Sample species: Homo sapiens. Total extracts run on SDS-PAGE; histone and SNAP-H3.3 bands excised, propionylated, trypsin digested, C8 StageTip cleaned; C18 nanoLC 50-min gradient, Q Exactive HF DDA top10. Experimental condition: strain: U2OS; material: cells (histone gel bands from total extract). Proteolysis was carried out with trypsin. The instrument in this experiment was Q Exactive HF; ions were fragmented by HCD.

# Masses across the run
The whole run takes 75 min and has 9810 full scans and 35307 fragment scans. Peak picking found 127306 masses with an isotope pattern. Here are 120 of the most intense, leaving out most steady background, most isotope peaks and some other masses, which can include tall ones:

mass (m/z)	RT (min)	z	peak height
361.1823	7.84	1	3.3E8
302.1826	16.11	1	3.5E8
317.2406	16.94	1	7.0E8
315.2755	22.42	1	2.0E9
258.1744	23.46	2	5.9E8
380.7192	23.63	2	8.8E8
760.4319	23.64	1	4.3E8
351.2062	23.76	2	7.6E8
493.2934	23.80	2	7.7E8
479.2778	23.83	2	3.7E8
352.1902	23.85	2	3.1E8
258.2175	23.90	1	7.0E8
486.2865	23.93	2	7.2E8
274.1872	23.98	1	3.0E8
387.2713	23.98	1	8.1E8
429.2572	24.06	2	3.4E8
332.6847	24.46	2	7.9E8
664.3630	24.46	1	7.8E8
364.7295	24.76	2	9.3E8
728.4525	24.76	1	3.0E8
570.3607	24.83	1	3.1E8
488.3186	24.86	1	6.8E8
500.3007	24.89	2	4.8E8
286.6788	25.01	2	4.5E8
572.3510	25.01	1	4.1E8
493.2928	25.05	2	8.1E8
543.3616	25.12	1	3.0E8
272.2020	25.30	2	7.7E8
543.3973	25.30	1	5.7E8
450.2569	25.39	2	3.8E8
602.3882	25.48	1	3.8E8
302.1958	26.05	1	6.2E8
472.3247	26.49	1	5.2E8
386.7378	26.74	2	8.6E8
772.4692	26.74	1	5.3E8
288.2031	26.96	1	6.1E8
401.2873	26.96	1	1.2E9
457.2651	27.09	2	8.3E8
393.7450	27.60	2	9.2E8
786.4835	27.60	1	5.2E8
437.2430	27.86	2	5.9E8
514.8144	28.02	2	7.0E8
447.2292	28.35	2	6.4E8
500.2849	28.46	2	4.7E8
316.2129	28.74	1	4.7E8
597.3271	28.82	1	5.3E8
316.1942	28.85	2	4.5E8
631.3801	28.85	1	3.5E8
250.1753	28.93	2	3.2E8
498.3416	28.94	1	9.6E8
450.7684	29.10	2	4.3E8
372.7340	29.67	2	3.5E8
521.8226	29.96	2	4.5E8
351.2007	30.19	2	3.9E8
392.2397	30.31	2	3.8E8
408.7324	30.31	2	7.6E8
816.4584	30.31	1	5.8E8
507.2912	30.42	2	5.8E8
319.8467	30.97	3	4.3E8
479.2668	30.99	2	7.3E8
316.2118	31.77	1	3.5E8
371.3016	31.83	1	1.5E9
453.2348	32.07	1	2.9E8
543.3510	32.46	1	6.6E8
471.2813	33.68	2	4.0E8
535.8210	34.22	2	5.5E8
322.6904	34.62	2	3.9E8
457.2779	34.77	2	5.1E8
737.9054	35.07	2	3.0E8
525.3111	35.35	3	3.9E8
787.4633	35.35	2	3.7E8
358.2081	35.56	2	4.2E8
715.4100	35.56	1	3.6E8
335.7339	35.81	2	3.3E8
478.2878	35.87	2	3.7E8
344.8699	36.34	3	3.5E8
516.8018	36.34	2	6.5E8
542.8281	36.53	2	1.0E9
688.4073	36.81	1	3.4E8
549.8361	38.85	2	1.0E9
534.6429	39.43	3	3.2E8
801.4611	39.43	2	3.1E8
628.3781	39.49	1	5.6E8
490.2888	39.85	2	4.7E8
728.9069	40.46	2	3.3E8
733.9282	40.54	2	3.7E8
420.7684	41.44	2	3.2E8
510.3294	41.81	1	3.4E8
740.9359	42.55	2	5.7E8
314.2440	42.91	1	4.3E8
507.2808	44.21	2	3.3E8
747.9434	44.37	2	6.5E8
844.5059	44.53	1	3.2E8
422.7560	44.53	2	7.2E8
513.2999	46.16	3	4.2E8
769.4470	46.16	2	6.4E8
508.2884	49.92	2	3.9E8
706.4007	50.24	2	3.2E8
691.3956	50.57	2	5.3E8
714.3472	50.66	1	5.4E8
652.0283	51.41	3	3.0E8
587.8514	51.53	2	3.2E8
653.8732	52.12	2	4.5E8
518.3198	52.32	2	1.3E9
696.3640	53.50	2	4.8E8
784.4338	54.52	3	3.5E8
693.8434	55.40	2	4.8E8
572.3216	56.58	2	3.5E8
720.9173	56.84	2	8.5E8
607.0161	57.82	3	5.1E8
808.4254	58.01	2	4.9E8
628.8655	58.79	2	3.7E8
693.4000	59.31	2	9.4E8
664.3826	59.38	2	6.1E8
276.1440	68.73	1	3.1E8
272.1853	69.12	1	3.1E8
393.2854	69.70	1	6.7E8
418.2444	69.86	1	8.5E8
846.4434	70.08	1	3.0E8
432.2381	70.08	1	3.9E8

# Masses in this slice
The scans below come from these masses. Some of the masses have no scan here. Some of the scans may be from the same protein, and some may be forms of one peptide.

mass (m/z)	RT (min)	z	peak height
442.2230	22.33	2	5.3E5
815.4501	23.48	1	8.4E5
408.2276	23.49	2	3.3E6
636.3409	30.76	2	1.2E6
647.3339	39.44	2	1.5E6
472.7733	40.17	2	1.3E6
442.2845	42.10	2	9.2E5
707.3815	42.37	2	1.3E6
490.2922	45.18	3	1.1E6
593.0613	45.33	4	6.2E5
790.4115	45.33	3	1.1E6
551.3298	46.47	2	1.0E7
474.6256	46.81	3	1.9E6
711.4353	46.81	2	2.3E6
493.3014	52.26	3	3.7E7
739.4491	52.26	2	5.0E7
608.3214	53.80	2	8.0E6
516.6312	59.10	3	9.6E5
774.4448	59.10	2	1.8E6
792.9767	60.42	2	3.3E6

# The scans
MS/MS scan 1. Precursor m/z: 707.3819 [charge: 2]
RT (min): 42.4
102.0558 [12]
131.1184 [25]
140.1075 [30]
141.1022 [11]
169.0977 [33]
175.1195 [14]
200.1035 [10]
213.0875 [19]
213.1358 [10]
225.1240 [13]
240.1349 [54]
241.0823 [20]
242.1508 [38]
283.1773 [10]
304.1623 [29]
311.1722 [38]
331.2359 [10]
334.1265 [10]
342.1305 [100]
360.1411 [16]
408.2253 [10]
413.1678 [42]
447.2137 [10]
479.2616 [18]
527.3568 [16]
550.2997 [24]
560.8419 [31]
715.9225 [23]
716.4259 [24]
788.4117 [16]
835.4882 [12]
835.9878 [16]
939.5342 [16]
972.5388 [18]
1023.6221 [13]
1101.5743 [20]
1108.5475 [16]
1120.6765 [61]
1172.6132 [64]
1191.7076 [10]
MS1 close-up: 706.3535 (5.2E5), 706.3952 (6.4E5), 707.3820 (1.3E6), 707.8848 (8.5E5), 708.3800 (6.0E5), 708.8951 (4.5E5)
Annotation: {"788.41": "y7", "972.54": "y8", "1101.57": "y9", "1172.61": "y10", "242.15": "b2", "200.10": "y2-H2O", "225.12": "b2-NH3", "102.06": "immonium E"}
Best hit: LQAEK[+56.0262]SRPVMQA
Probability correct: 0.40
Also possible: anything else, probability 0.60
From: Nitric oxide synthase-interacting protein (NOSIP, Q9Y314), if the peptide is right

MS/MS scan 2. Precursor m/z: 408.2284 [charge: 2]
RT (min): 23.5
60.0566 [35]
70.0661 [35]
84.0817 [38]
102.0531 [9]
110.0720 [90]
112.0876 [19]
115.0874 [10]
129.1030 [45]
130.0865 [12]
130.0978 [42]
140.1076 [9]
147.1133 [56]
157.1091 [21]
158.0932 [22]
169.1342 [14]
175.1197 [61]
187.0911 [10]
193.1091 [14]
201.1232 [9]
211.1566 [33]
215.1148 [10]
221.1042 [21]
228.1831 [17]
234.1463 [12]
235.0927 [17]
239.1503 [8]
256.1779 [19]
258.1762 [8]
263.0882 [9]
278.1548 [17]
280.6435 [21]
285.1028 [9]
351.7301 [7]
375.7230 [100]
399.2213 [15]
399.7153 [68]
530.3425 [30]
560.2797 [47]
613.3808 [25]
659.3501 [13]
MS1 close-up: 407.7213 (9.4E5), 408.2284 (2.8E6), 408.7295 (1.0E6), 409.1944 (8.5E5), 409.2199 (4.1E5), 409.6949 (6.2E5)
Annotation: {"175.12": "y1", "560.28": "y6", "280.64": "y6++", "659.35": "y7", "256.18": "b2", "157.11": "y1-H2O", "158.09": "y1-NH3", "215.11": "y2-NH3", "239.15": "b2-NH3", "228.18": "a2", "399.22": "prec-H2O++", "399.72": "prec-NH3++", "70.07": "immonium P", "112.09": "immonium R-NH3"}
Best hit: RVPGSSGR
Probability correct: 0.90
From: Serine/threonine-protein kinase OSR1 (OXSR1, O95747)

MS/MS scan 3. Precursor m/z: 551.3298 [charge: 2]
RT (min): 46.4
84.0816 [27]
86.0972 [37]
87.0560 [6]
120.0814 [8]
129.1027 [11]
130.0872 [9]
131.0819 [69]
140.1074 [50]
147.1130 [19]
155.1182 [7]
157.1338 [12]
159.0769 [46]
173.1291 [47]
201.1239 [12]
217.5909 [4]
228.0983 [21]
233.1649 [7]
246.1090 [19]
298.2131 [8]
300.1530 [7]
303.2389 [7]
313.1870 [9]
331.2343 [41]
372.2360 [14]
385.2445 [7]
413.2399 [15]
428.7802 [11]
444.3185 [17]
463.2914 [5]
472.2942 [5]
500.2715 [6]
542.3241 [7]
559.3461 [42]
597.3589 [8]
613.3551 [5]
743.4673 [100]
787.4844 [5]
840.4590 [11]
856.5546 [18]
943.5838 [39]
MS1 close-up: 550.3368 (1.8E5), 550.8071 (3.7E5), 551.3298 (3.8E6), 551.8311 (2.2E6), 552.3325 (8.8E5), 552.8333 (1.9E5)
Annotation: {"147.11": "y1", "331.23": "y2", "444.32": "y3", "559.35": "y4", "743.47": "y5", "372.24": "y5++", "856.55": "y6", "428.78": "y6++", "943.58": "y7", "472.29": "y7++", "159.08": "b2", "246.11": "b3", "129.10": "y1-H2O", "130.09": "y1-NH3", "463.29": "y7-H2O++", "228.10": "b3-H2O", "131.08": "a2", "542.32": "prec-H2O++", "173.13": "internal-SI-CO", "201.12": "internal-SI", "298.21": "internal-IK[+56.0262]", "385.24": "internal-SIK[+56.0262]", "413.24": "internal-IK[+56.0262]D", "500.27": "internal-SIK[+56.0262]D", "597.36": "internal-K[+56.0262]DIK[+56.0262]", "84.08": "immonium K-NH3", "86.10": "immonium L/I"}
Best hit: SASIK[+56.0262]DIK[+56.0262]K
Probability correct: 0.90
From: DnaJ homolog subfamily B member 11 (DNAJB11, Q9UBS4)

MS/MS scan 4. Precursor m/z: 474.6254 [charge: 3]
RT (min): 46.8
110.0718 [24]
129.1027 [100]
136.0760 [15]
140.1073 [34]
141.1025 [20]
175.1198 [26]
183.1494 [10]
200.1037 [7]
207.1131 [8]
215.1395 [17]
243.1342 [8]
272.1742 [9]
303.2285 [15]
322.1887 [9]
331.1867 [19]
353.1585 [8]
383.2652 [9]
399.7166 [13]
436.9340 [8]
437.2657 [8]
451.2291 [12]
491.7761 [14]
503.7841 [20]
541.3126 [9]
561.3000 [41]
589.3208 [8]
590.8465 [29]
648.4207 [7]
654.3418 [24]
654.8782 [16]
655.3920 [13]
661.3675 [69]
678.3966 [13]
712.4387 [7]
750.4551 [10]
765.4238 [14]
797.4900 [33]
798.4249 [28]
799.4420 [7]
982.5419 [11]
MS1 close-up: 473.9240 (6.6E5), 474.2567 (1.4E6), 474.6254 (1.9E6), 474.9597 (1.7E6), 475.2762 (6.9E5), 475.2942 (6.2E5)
Annotation: {"175.12": "y1", "451.23": "y3", "661.37": "y5", "331.19": "y5++", "798.42": "y6", "399.72": "y6++", "982.54": "y7", "491.78": "y7++", "541.31": "y8++", "590.85": "y9++", "436.93": "y10+++", "383.27": "internal-VVK[+56.0262]", "110.07": "immonium H", "437.27": "y10+++ iso1"}
Best hit: IKVVK[+56.0262]HPIFER
Probability correct: 0.90
From: DnaJ homolog subfamily B member 11 (DNAJB11, Q9UBS4)

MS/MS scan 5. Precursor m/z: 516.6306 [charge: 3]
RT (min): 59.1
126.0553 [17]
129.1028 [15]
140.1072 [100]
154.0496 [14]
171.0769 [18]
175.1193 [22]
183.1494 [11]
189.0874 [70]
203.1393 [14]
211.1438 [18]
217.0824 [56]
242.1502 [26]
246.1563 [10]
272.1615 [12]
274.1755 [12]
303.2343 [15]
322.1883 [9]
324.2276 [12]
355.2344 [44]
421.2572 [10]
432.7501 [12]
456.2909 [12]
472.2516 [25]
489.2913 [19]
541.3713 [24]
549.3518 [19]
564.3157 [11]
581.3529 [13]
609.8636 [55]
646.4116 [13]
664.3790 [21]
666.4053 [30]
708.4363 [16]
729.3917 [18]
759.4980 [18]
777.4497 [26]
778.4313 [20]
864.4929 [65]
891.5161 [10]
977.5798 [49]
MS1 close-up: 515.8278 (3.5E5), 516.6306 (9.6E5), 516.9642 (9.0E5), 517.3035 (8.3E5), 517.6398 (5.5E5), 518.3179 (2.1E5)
Annotation: {"175.12": "y1", "322.19": "y2", "421.26": "y3", "549.35": "y4", "664.38": "y5", "777.45": "y6", "864.49": "y7", "432.75": "y7++", "977.58": "y8", "489.29": "y8++", "581.35": "y9++", "609.86": "y10++", "666.41": "y11++", "217.08": "b2", "564.32": "b10++", "189.09": "a2", "242.15": "internal-GK[+56.0262]", "355.23": "internal-LGK[+56.0262]"}
Best hit: SELGK[+56.0262]LSLDKVFR
Probability correct: 0.90
From: Stomatin-like protein 2, mitochondrial (STOML2, Q9UJZ1)

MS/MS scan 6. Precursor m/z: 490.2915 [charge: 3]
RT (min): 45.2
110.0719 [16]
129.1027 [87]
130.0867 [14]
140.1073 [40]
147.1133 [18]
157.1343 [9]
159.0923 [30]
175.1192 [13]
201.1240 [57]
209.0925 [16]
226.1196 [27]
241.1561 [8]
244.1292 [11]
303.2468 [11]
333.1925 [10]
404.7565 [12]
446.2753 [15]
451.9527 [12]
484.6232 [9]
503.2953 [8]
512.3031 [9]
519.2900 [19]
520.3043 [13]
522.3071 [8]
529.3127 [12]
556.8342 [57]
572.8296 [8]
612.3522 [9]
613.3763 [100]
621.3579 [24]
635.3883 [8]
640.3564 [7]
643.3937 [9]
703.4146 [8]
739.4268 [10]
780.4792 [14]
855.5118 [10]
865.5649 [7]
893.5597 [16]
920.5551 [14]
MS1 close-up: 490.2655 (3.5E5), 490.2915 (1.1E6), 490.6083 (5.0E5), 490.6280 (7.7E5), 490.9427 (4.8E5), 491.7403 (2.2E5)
Annotation: {"147.11": "y1", "333.19": "y2", "446.28": "y3", "855.51": "y7", "556.83": "y9++", "613.38": "y10++", "451.95": "y11+++", "244.13": "b2", "512.30": "b9++", "129.10": "y1-H2O", "130.09": "y1-NH3", "226.12": "b2-H2O", "503.30": "b9-H2O++", "484.62": "prec-NH3+++", "159.09": "immonium W"}
Best hit: DKITRPGAK[+56.0262]LWK
Probability correct: 0.80
Also possible: anything else, probability 0.20
From: DnaJ homolog subfamily B member 11 (DNAJB11, Q9UBS4), if the peptide is right

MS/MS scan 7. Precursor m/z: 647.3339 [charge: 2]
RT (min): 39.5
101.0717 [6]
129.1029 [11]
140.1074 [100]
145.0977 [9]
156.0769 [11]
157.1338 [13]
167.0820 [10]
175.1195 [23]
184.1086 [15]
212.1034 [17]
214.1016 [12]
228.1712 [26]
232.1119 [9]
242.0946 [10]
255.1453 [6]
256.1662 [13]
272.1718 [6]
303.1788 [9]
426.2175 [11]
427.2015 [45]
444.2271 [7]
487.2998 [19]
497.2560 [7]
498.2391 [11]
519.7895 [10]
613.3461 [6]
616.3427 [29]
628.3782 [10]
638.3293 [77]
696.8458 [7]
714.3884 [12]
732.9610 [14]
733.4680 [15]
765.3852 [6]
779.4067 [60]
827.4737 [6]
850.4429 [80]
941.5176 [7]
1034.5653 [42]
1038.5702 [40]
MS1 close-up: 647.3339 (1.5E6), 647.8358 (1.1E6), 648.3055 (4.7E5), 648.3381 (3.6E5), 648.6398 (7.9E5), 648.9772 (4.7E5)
Annotation: {"175.12": "y1", "303.18": "y2", "487.30": "y3", "616.34": "y4", "779.41": "y5", "850.44": "y6", "1034.57": "y7", "444.23": "b3", "242.09": "b2-H2O", "426.22": "b3-H2O", "427.20": "b3-NH3", "497.26": "b4-H2O", "498.24": "b4-NH3", "101.07": "a1", "232.11": "a2", "638.33": "prec-H2O++", "228.17": "internal-K[+56.0262]A-CO", "256.17": "internal-K[+56.0262]A"}
Best hit: QMK[+56.0262]AYEK[+56.0262]QR
Probability correct: 0.90
From: Nitric oxide synthase-interacting protein (NOSIP, Q9Y314)

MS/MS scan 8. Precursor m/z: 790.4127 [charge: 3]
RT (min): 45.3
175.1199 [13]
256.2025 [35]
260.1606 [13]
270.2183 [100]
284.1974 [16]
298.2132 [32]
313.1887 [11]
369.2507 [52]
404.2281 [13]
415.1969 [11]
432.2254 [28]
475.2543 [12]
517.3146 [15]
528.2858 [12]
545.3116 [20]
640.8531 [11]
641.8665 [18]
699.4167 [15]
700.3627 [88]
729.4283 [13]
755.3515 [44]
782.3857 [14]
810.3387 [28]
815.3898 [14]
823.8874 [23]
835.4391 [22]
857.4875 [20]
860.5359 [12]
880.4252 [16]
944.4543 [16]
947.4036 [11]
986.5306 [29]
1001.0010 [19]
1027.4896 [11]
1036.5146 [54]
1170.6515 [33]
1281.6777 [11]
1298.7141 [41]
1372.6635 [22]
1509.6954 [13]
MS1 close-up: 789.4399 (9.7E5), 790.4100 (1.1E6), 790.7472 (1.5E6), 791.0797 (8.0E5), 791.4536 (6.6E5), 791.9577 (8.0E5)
Annotation: {"475.25": "y4", "700.36": "y6", "815.39": "y7", "1509.70": "y13", "755.35": "y13++", "823.89": "y14++", "880.43": "y15++", "944.45": "y16++", "1001.00": "y17++", "1036.51": "y18++", "298.21": "b2", "369.25": "b3", "860.54": "b7", "835.44": "b14++", "270.22": "a2", "313.19": "internal-ALQ"}
Best hit: K[+56.0262]LALQLHPDRNPDDPQAQEK
Probability correct: 0.90
From: DnaJ homolog subfamily B member 11 (DNAJB11, Q9UBS4)

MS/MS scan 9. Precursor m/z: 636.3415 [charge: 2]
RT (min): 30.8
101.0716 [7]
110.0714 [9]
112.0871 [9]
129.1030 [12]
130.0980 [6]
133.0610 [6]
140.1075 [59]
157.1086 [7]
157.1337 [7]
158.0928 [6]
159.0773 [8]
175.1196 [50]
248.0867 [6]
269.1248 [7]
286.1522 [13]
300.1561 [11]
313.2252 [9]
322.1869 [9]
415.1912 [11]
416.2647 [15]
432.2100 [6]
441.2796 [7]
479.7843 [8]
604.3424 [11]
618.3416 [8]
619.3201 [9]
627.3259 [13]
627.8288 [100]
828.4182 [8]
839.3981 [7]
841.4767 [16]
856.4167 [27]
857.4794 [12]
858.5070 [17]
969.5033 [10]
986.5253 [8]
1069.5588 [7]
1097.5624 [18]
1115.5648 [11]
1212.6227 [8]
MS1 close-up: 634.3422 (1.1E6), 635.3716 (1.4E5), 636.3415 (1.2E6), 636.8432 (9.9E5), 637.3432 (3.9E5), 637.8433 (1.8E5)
Annotation: {"175.12": "y1", "416.26": "y3", "857.48": "y6", "986.53": "y7", "1115.56": "y8", "286.15": "b2", "415.19": "b3", "856.42": "b6", "969.50": "b7", "1097.56": "b8", "157.11": "y1-H2O", "158.09": "y1-NH3", "269.12": "b2-NH3", "839.40": "b6-NH3", "828.42": "a6", "1069.56": "a8", "627.33": "prec-H2O++", "627.83": "prec-NH3++", "101.07": "immonium Q", "112.09": "immonium R-NH3"}
Best hit: REEQK[+56.0262]ELQR
Probability correct: 0.85
Also possible: anything else, probability 0.15
From: Nitric oxide synthase-interacting protein (NOSIP, Q9Y314)

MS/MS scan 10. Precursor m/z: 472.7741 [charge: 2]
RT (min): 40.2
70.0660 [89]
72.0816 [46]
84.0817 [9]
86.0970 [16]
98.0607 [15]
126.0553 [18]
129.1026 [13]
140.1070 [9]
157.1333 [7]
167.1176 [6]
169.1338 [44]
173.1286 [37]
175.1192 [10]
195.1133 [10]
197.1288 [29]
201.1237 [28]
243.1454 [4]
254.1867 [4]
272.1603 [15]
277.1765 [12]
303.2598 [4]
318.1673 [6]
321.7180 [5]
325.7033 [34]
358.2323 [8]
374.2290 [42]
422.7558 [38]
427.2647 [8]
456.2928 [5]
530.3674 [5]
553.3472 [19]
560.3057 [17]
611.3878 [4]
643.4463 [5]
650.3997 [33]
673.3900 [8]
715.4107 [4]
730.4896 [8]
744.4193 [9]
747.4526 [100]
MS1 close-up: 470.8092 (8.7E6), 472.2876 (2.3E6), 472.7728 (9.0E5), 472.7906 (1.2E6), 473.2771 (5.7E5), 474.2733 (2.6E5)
Annotation: {"318.17": "y2", "560.31": "y5", "673.39": "y6", "744.42": "y7", "201.12": "b2", "272.16": "b3", "173.13": "a2", "84.08": "immonium K-NH3", "86.10": "immonium L/I"}
Best hit: SLALGGKK[+56.0262]D
Probability correct: 0.60
Also possible: anything else, probability 0.40
From: Pyrroline-5-carboxylate reductase 2 (PYCR2, Q96C36), if the peptide is right

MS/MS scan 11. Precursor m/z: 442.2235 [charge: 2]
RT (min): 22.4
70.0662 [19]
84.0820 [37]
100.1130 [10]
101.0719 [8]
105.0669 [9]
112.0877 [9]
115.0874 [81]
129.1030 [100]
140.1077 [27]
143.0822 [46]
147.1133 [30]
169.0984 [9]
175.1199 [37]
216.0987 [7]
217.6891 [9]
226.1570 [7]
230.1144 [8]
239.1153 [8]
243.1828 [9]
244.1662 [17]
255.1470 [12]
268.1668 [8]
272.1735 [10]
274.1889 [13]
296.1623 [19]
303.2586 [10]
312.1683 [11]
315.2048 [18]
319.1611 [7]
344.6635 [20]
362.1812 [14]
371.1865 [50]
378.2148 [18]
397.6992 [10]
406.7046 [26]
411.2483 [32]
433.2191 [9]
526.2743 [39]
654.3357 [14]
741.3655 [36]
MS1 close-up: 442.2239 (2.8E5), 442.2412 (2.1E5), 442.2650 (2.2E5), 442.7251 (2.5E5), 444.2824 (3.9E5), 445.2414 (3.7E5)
Annotation: {"175.12": "y1", "274.19": "y2", "411.25": "y3", "526.27": "y4", "654.34": "y5", "741.37": "y6", "371.19": "y6++", "406.70": "y7++", "143.08": "b2", "230.11": "b3", "319.16": "y5-NH3++", "362.18": "y6-H2O++", "397.70": "y7-H2O++", "115.09": "a2", "433.22": "prec-H2O++", "216.10": "internal-SQ", "101.07": "immonium Q", "112.09": "immonium R-NH3"}
Best hit: AASQDHVR
Probability correct: 0.99
From: Nitric oxide synthase-interacting protein (NOSIP, Q9Y314)

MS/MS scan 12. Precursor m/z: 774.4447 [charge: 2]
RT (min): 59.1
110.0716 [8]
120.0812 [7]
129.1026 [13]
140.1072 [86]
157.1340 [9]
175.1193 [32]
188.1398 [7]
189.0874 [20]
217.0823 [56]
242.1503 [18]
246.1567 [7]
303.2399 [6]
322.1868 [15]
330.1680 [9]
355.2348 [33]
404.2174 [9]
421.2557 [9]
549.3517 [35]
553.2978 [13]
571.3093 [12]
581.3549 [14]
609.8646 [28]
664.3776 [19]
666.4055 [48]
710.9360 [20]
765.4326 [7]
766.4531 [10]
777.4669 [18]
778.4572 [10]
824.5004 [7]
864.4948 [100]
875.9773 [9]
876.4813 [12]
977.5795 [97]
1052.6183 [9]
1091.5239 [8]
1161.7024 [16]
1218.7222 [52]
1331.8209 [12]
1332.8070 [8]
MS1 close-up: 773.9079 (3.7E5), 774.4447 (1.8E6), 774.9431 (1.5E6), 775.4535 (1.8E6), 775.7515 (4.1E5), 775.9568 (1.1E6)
The same neutral mass as scan 5, at another charge and at about the same time. Recurring here: scan 5's y4, y5, y6, y7, y8, y9++, y10++ and y11++.
Annotation: {"175.12": "y1", "322.19": "y2", "421.26": "y3", "549.35": "y4", "664.38": "y5", "777.47": "y6", "864.49": "y7", "977.58": "y8", "1161.70": "y9", "581.35": "y9++", "1218.72": "y10", "609.86": "y10++", "666.41": "y11++", "217.08": "b2", "330.17": "b3", "571.31": "b5", "553.30": "b5-H2O", "189.09": "a2", "765.43": "prec-H2O++", "242.15": "internal-GK[+56.0262]", "355.23": "internal-LGK[+56.0262]", "120.08": "immonium F"}
Best hit: SELGK[+56.0262]LSLDKVFR
Probability correct: 0.90
From: Stomatin-like protein 2, mitochondrial (STOML2, Q9UJZ1)

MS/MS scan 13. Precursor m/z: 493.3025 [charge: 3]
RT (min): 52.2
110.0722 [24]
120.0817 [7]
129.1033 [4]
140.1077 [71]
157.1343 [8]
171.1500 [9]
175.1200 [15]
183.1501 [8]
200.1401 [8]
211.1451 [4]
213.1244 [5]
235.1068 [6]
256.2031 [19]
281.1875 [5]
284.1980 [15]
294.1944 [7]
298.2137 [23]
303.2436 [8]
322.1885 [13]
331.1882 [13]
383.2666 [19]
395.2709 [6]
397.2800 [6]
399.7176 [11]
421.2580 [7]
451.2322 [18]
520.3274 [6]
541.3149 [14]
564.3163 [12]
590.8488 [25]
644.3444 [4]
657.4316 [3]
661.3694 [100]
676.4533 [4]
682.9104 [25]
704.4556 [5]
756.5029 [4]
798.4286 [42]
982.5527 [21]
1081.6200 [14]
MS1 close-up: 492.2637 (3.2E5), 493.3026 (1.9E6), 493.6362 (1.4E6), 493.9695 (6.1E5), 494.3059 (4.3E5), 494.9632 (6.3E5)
Compared with scan 4, this peptide measures about 56.03 Da heavier. Recurring here: scan 4's y3, y5, y5++, y6, y6++, y7, y8++ and y9++.
Annotation: {"175.12": "y1", "451.23": "y3", "564.32": "y4", "661.37": "y5", "331.19": "y5++", "798.43": "y6", "399.72": "y6++", "982.55": "y7", "1081.62": "y8", "541.31": "y8++", "590.85": "y9++", "682.91": "y10++", "298.21": "b2", "397.28": "b3", "644.34": "y5-NH3", "281.19": "b2-NH3", "183.15": "internal-PI-CO", "211.15": "internal-PI", "256.20": "internal-K[+56.0262]V-CO", "284.20": "internal-K[+56.0262]V", "294.19": "internal-K[+56.0262]H-CO", "322.19": "internal-K[+56.0262]H", "383.27": "internal-K[+56.0262]VV", "421.26": "internal-VK[+56.0262]H", "520.33": "internal-VVK[+56.0262]H", "110.07": "immonium H", "120.08": "immonium F"}
Best hit: IK[+56.0262]VVK[+56.0262]HPIFER
Probability correct: 0.90
From: DnaJ homolog subfamily B member 11 (DNAJB11, Q9UBS4)

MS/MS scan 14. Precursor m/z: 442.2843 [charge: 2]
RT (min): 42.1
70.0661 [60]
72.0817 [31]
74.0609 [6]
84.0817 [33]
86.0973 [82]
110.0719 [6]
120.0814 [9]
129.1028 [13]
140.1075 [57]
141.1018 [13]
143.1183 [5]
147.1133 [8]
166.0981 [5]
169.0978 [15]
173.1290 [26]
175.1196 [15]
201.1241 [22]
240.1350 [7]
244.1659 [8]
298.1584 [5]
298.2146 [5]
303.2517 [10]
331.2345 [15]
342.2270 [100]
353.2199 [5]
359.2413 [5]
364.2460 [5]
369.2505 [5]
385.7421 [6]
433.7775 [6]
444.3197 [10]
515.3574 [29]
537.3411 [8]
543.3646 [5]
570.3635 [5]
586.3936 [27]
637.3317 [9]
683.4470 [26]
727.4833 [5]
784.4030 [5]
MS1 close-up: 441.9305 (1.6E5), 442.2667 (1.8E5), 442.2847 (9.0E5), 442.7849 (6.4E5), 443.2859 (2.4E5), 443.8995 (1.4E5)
Annotation: {"147.11": "y1", "331.23": "y2", "444.32": "y3", "515.36": "y4", "586.39": "y5", "683.45": "y6", "342.23": "y6++", "385.74": "y7++", "201.12": "b2", "129.10": "y1-H2O", "173.13": "a2", "141.10": "internal-PA-CO", "169.10": "internal-PA", "240.14": "internal-PAA", "298.21": "internal-LK[+56.0262]", "353.22": "internal-PAAL", "369.25": "internal-ALK[+56.0262]", "537.34": "internal-PAALK[+56.0262]", "70.07": "immonium P", "84.08": "immonium K-NH3", "86.10": "immonium L/I"}
Best hit: ISPAALK[+56.0262]K
Probability correct: 0.90
From: Pyrroline-5-carboxylate reductase 2 (PYCR2, Q96C36)

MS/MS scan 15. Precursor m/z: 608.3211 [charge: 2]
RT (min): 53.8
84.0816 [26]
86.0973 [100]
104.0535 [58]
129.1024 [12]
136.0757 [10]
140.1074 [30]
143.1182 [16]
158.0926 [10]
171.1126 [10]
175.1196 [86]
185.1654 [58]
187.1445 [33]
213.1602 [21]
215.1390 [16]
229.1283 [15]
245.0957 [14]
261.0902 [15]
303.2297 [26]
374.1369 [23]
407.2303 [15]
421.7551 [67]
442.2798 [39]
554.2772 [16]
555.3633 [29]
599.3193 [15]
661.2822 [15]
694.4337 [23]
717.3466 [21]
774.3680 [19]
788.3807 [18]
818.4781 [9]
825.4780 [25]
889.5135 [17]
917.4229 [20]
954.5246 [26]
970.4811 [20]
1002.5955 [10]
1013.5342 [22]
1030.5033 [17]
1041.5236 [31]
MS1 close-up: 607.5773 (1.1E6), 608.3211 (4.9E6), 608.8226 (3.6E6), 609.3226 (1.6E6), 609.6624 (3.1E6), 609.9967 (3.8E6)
Annotation: {"175.12": "y1", "442.28": "y4", "555.36": "y5", "421.76": "y7++", "245.10": "b2", "374.14": "b3", "661.28": "b5", "774.37": "b6", "970.48": "b8", "1041.52": "b9", "158.09": "y1-NH3", "229.13": "y2-NH3", "694.43": "y6-NH3", "825.48": "y7-NH3", "954.52": "y8-NH3", "1013.53": "a9", "599.32": "prec-H2O++", "143.12": "internal-VA-CO", "171.11": "internal-VA", "261.09": "internal-ME", "86.10": "immonium L/I", "104.05": "immonium M"}
Best hit: [+42.0106]-AMEMRLPVAR
Probability correct: 0.99
From: Exosome complex component RRP4 (EXOSC2, Q13868)

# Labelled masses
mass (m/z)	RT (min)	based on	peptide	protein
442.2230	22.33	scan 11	AASQDHVR	NOSIP
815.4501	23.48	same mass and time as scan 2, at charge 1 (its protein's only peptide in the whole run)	RVPGSSGR	OXSR1 (rests on one peptide)
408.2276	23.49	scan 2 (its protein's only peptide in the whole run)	RVPGSSGR	OXSR1 (rests on one peptide)
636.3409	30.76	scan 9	REEQK[+56.0262]ELQR	NOSIP
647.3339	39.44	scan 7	QMK[+56.0262]AYEK[+56.0262]QR	NOSIP
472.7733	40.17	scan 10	SLALGGKK[+56.0262]D (uncertain)	PYCR2, if the peptide is right
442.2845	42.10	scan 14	ISPAALK[+56.0262]K	PYCR2
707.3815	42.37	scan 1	LQAEK[+56.0262]SRPVMQA (only a guess)	NOSIP, if the peptide is right
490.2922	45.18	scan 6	DKITRPGAK[+56.0262]LWK (uncertain)	DNAJB11, if the peptide is right
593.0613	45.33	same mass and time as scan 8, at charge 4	K[+56.0262]LALQLHPDRNPDDPQAQEK	DNAJB11
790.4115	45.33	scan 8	K[+56.0262]LALQLHPDRNPDDPQAQEK	DNAJB11
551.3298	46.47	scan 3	SASIK[+56.0262]DIK[+56.0262]K	DNAJB11
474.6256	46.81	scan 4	IKVVK[+56.0262]HPIFER	DNAJB11
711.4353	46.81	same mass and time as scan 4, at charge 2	IKVVK[+56.0262]HPIFER	DNAJB11
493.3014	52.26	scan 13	IK[+56.0262]VVK[+56.0262]HPIFER	DNAJB11
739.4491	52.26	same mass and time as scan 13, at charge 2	IK[+56.0262]VVK[+56.0262]HPIFER	DNAJB11
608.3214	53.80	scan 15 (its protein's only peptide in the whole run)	[+42.0106]-AMEMRLPVAR	EXOSC2 (rests on one peptide)
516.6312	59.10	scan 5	SELGK[+56.0262]LSLDKVFR	STOML2
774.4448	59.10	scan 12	SELGK[+56.0262]LSLDKVFR	STOML2
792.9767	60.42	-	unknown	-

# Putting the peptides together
- Scans 3, 4, 8 and 13: 3 peptides of DnaJ homolog subfamily B member 11 (DNAJB11, Q9UBS4). These scans cover residues 35-43, 47-66 and 243-253 of its 358 residues. Scan 6 may belong here too.
- Scans 7, 9 and 11: 3 peptides of Nitric oxide synthase-interacting protein (NOSIP, Q9Y314). These scans cover residues 84-92 and 96-112 of its 301 residues. Scan 1 may belong here too.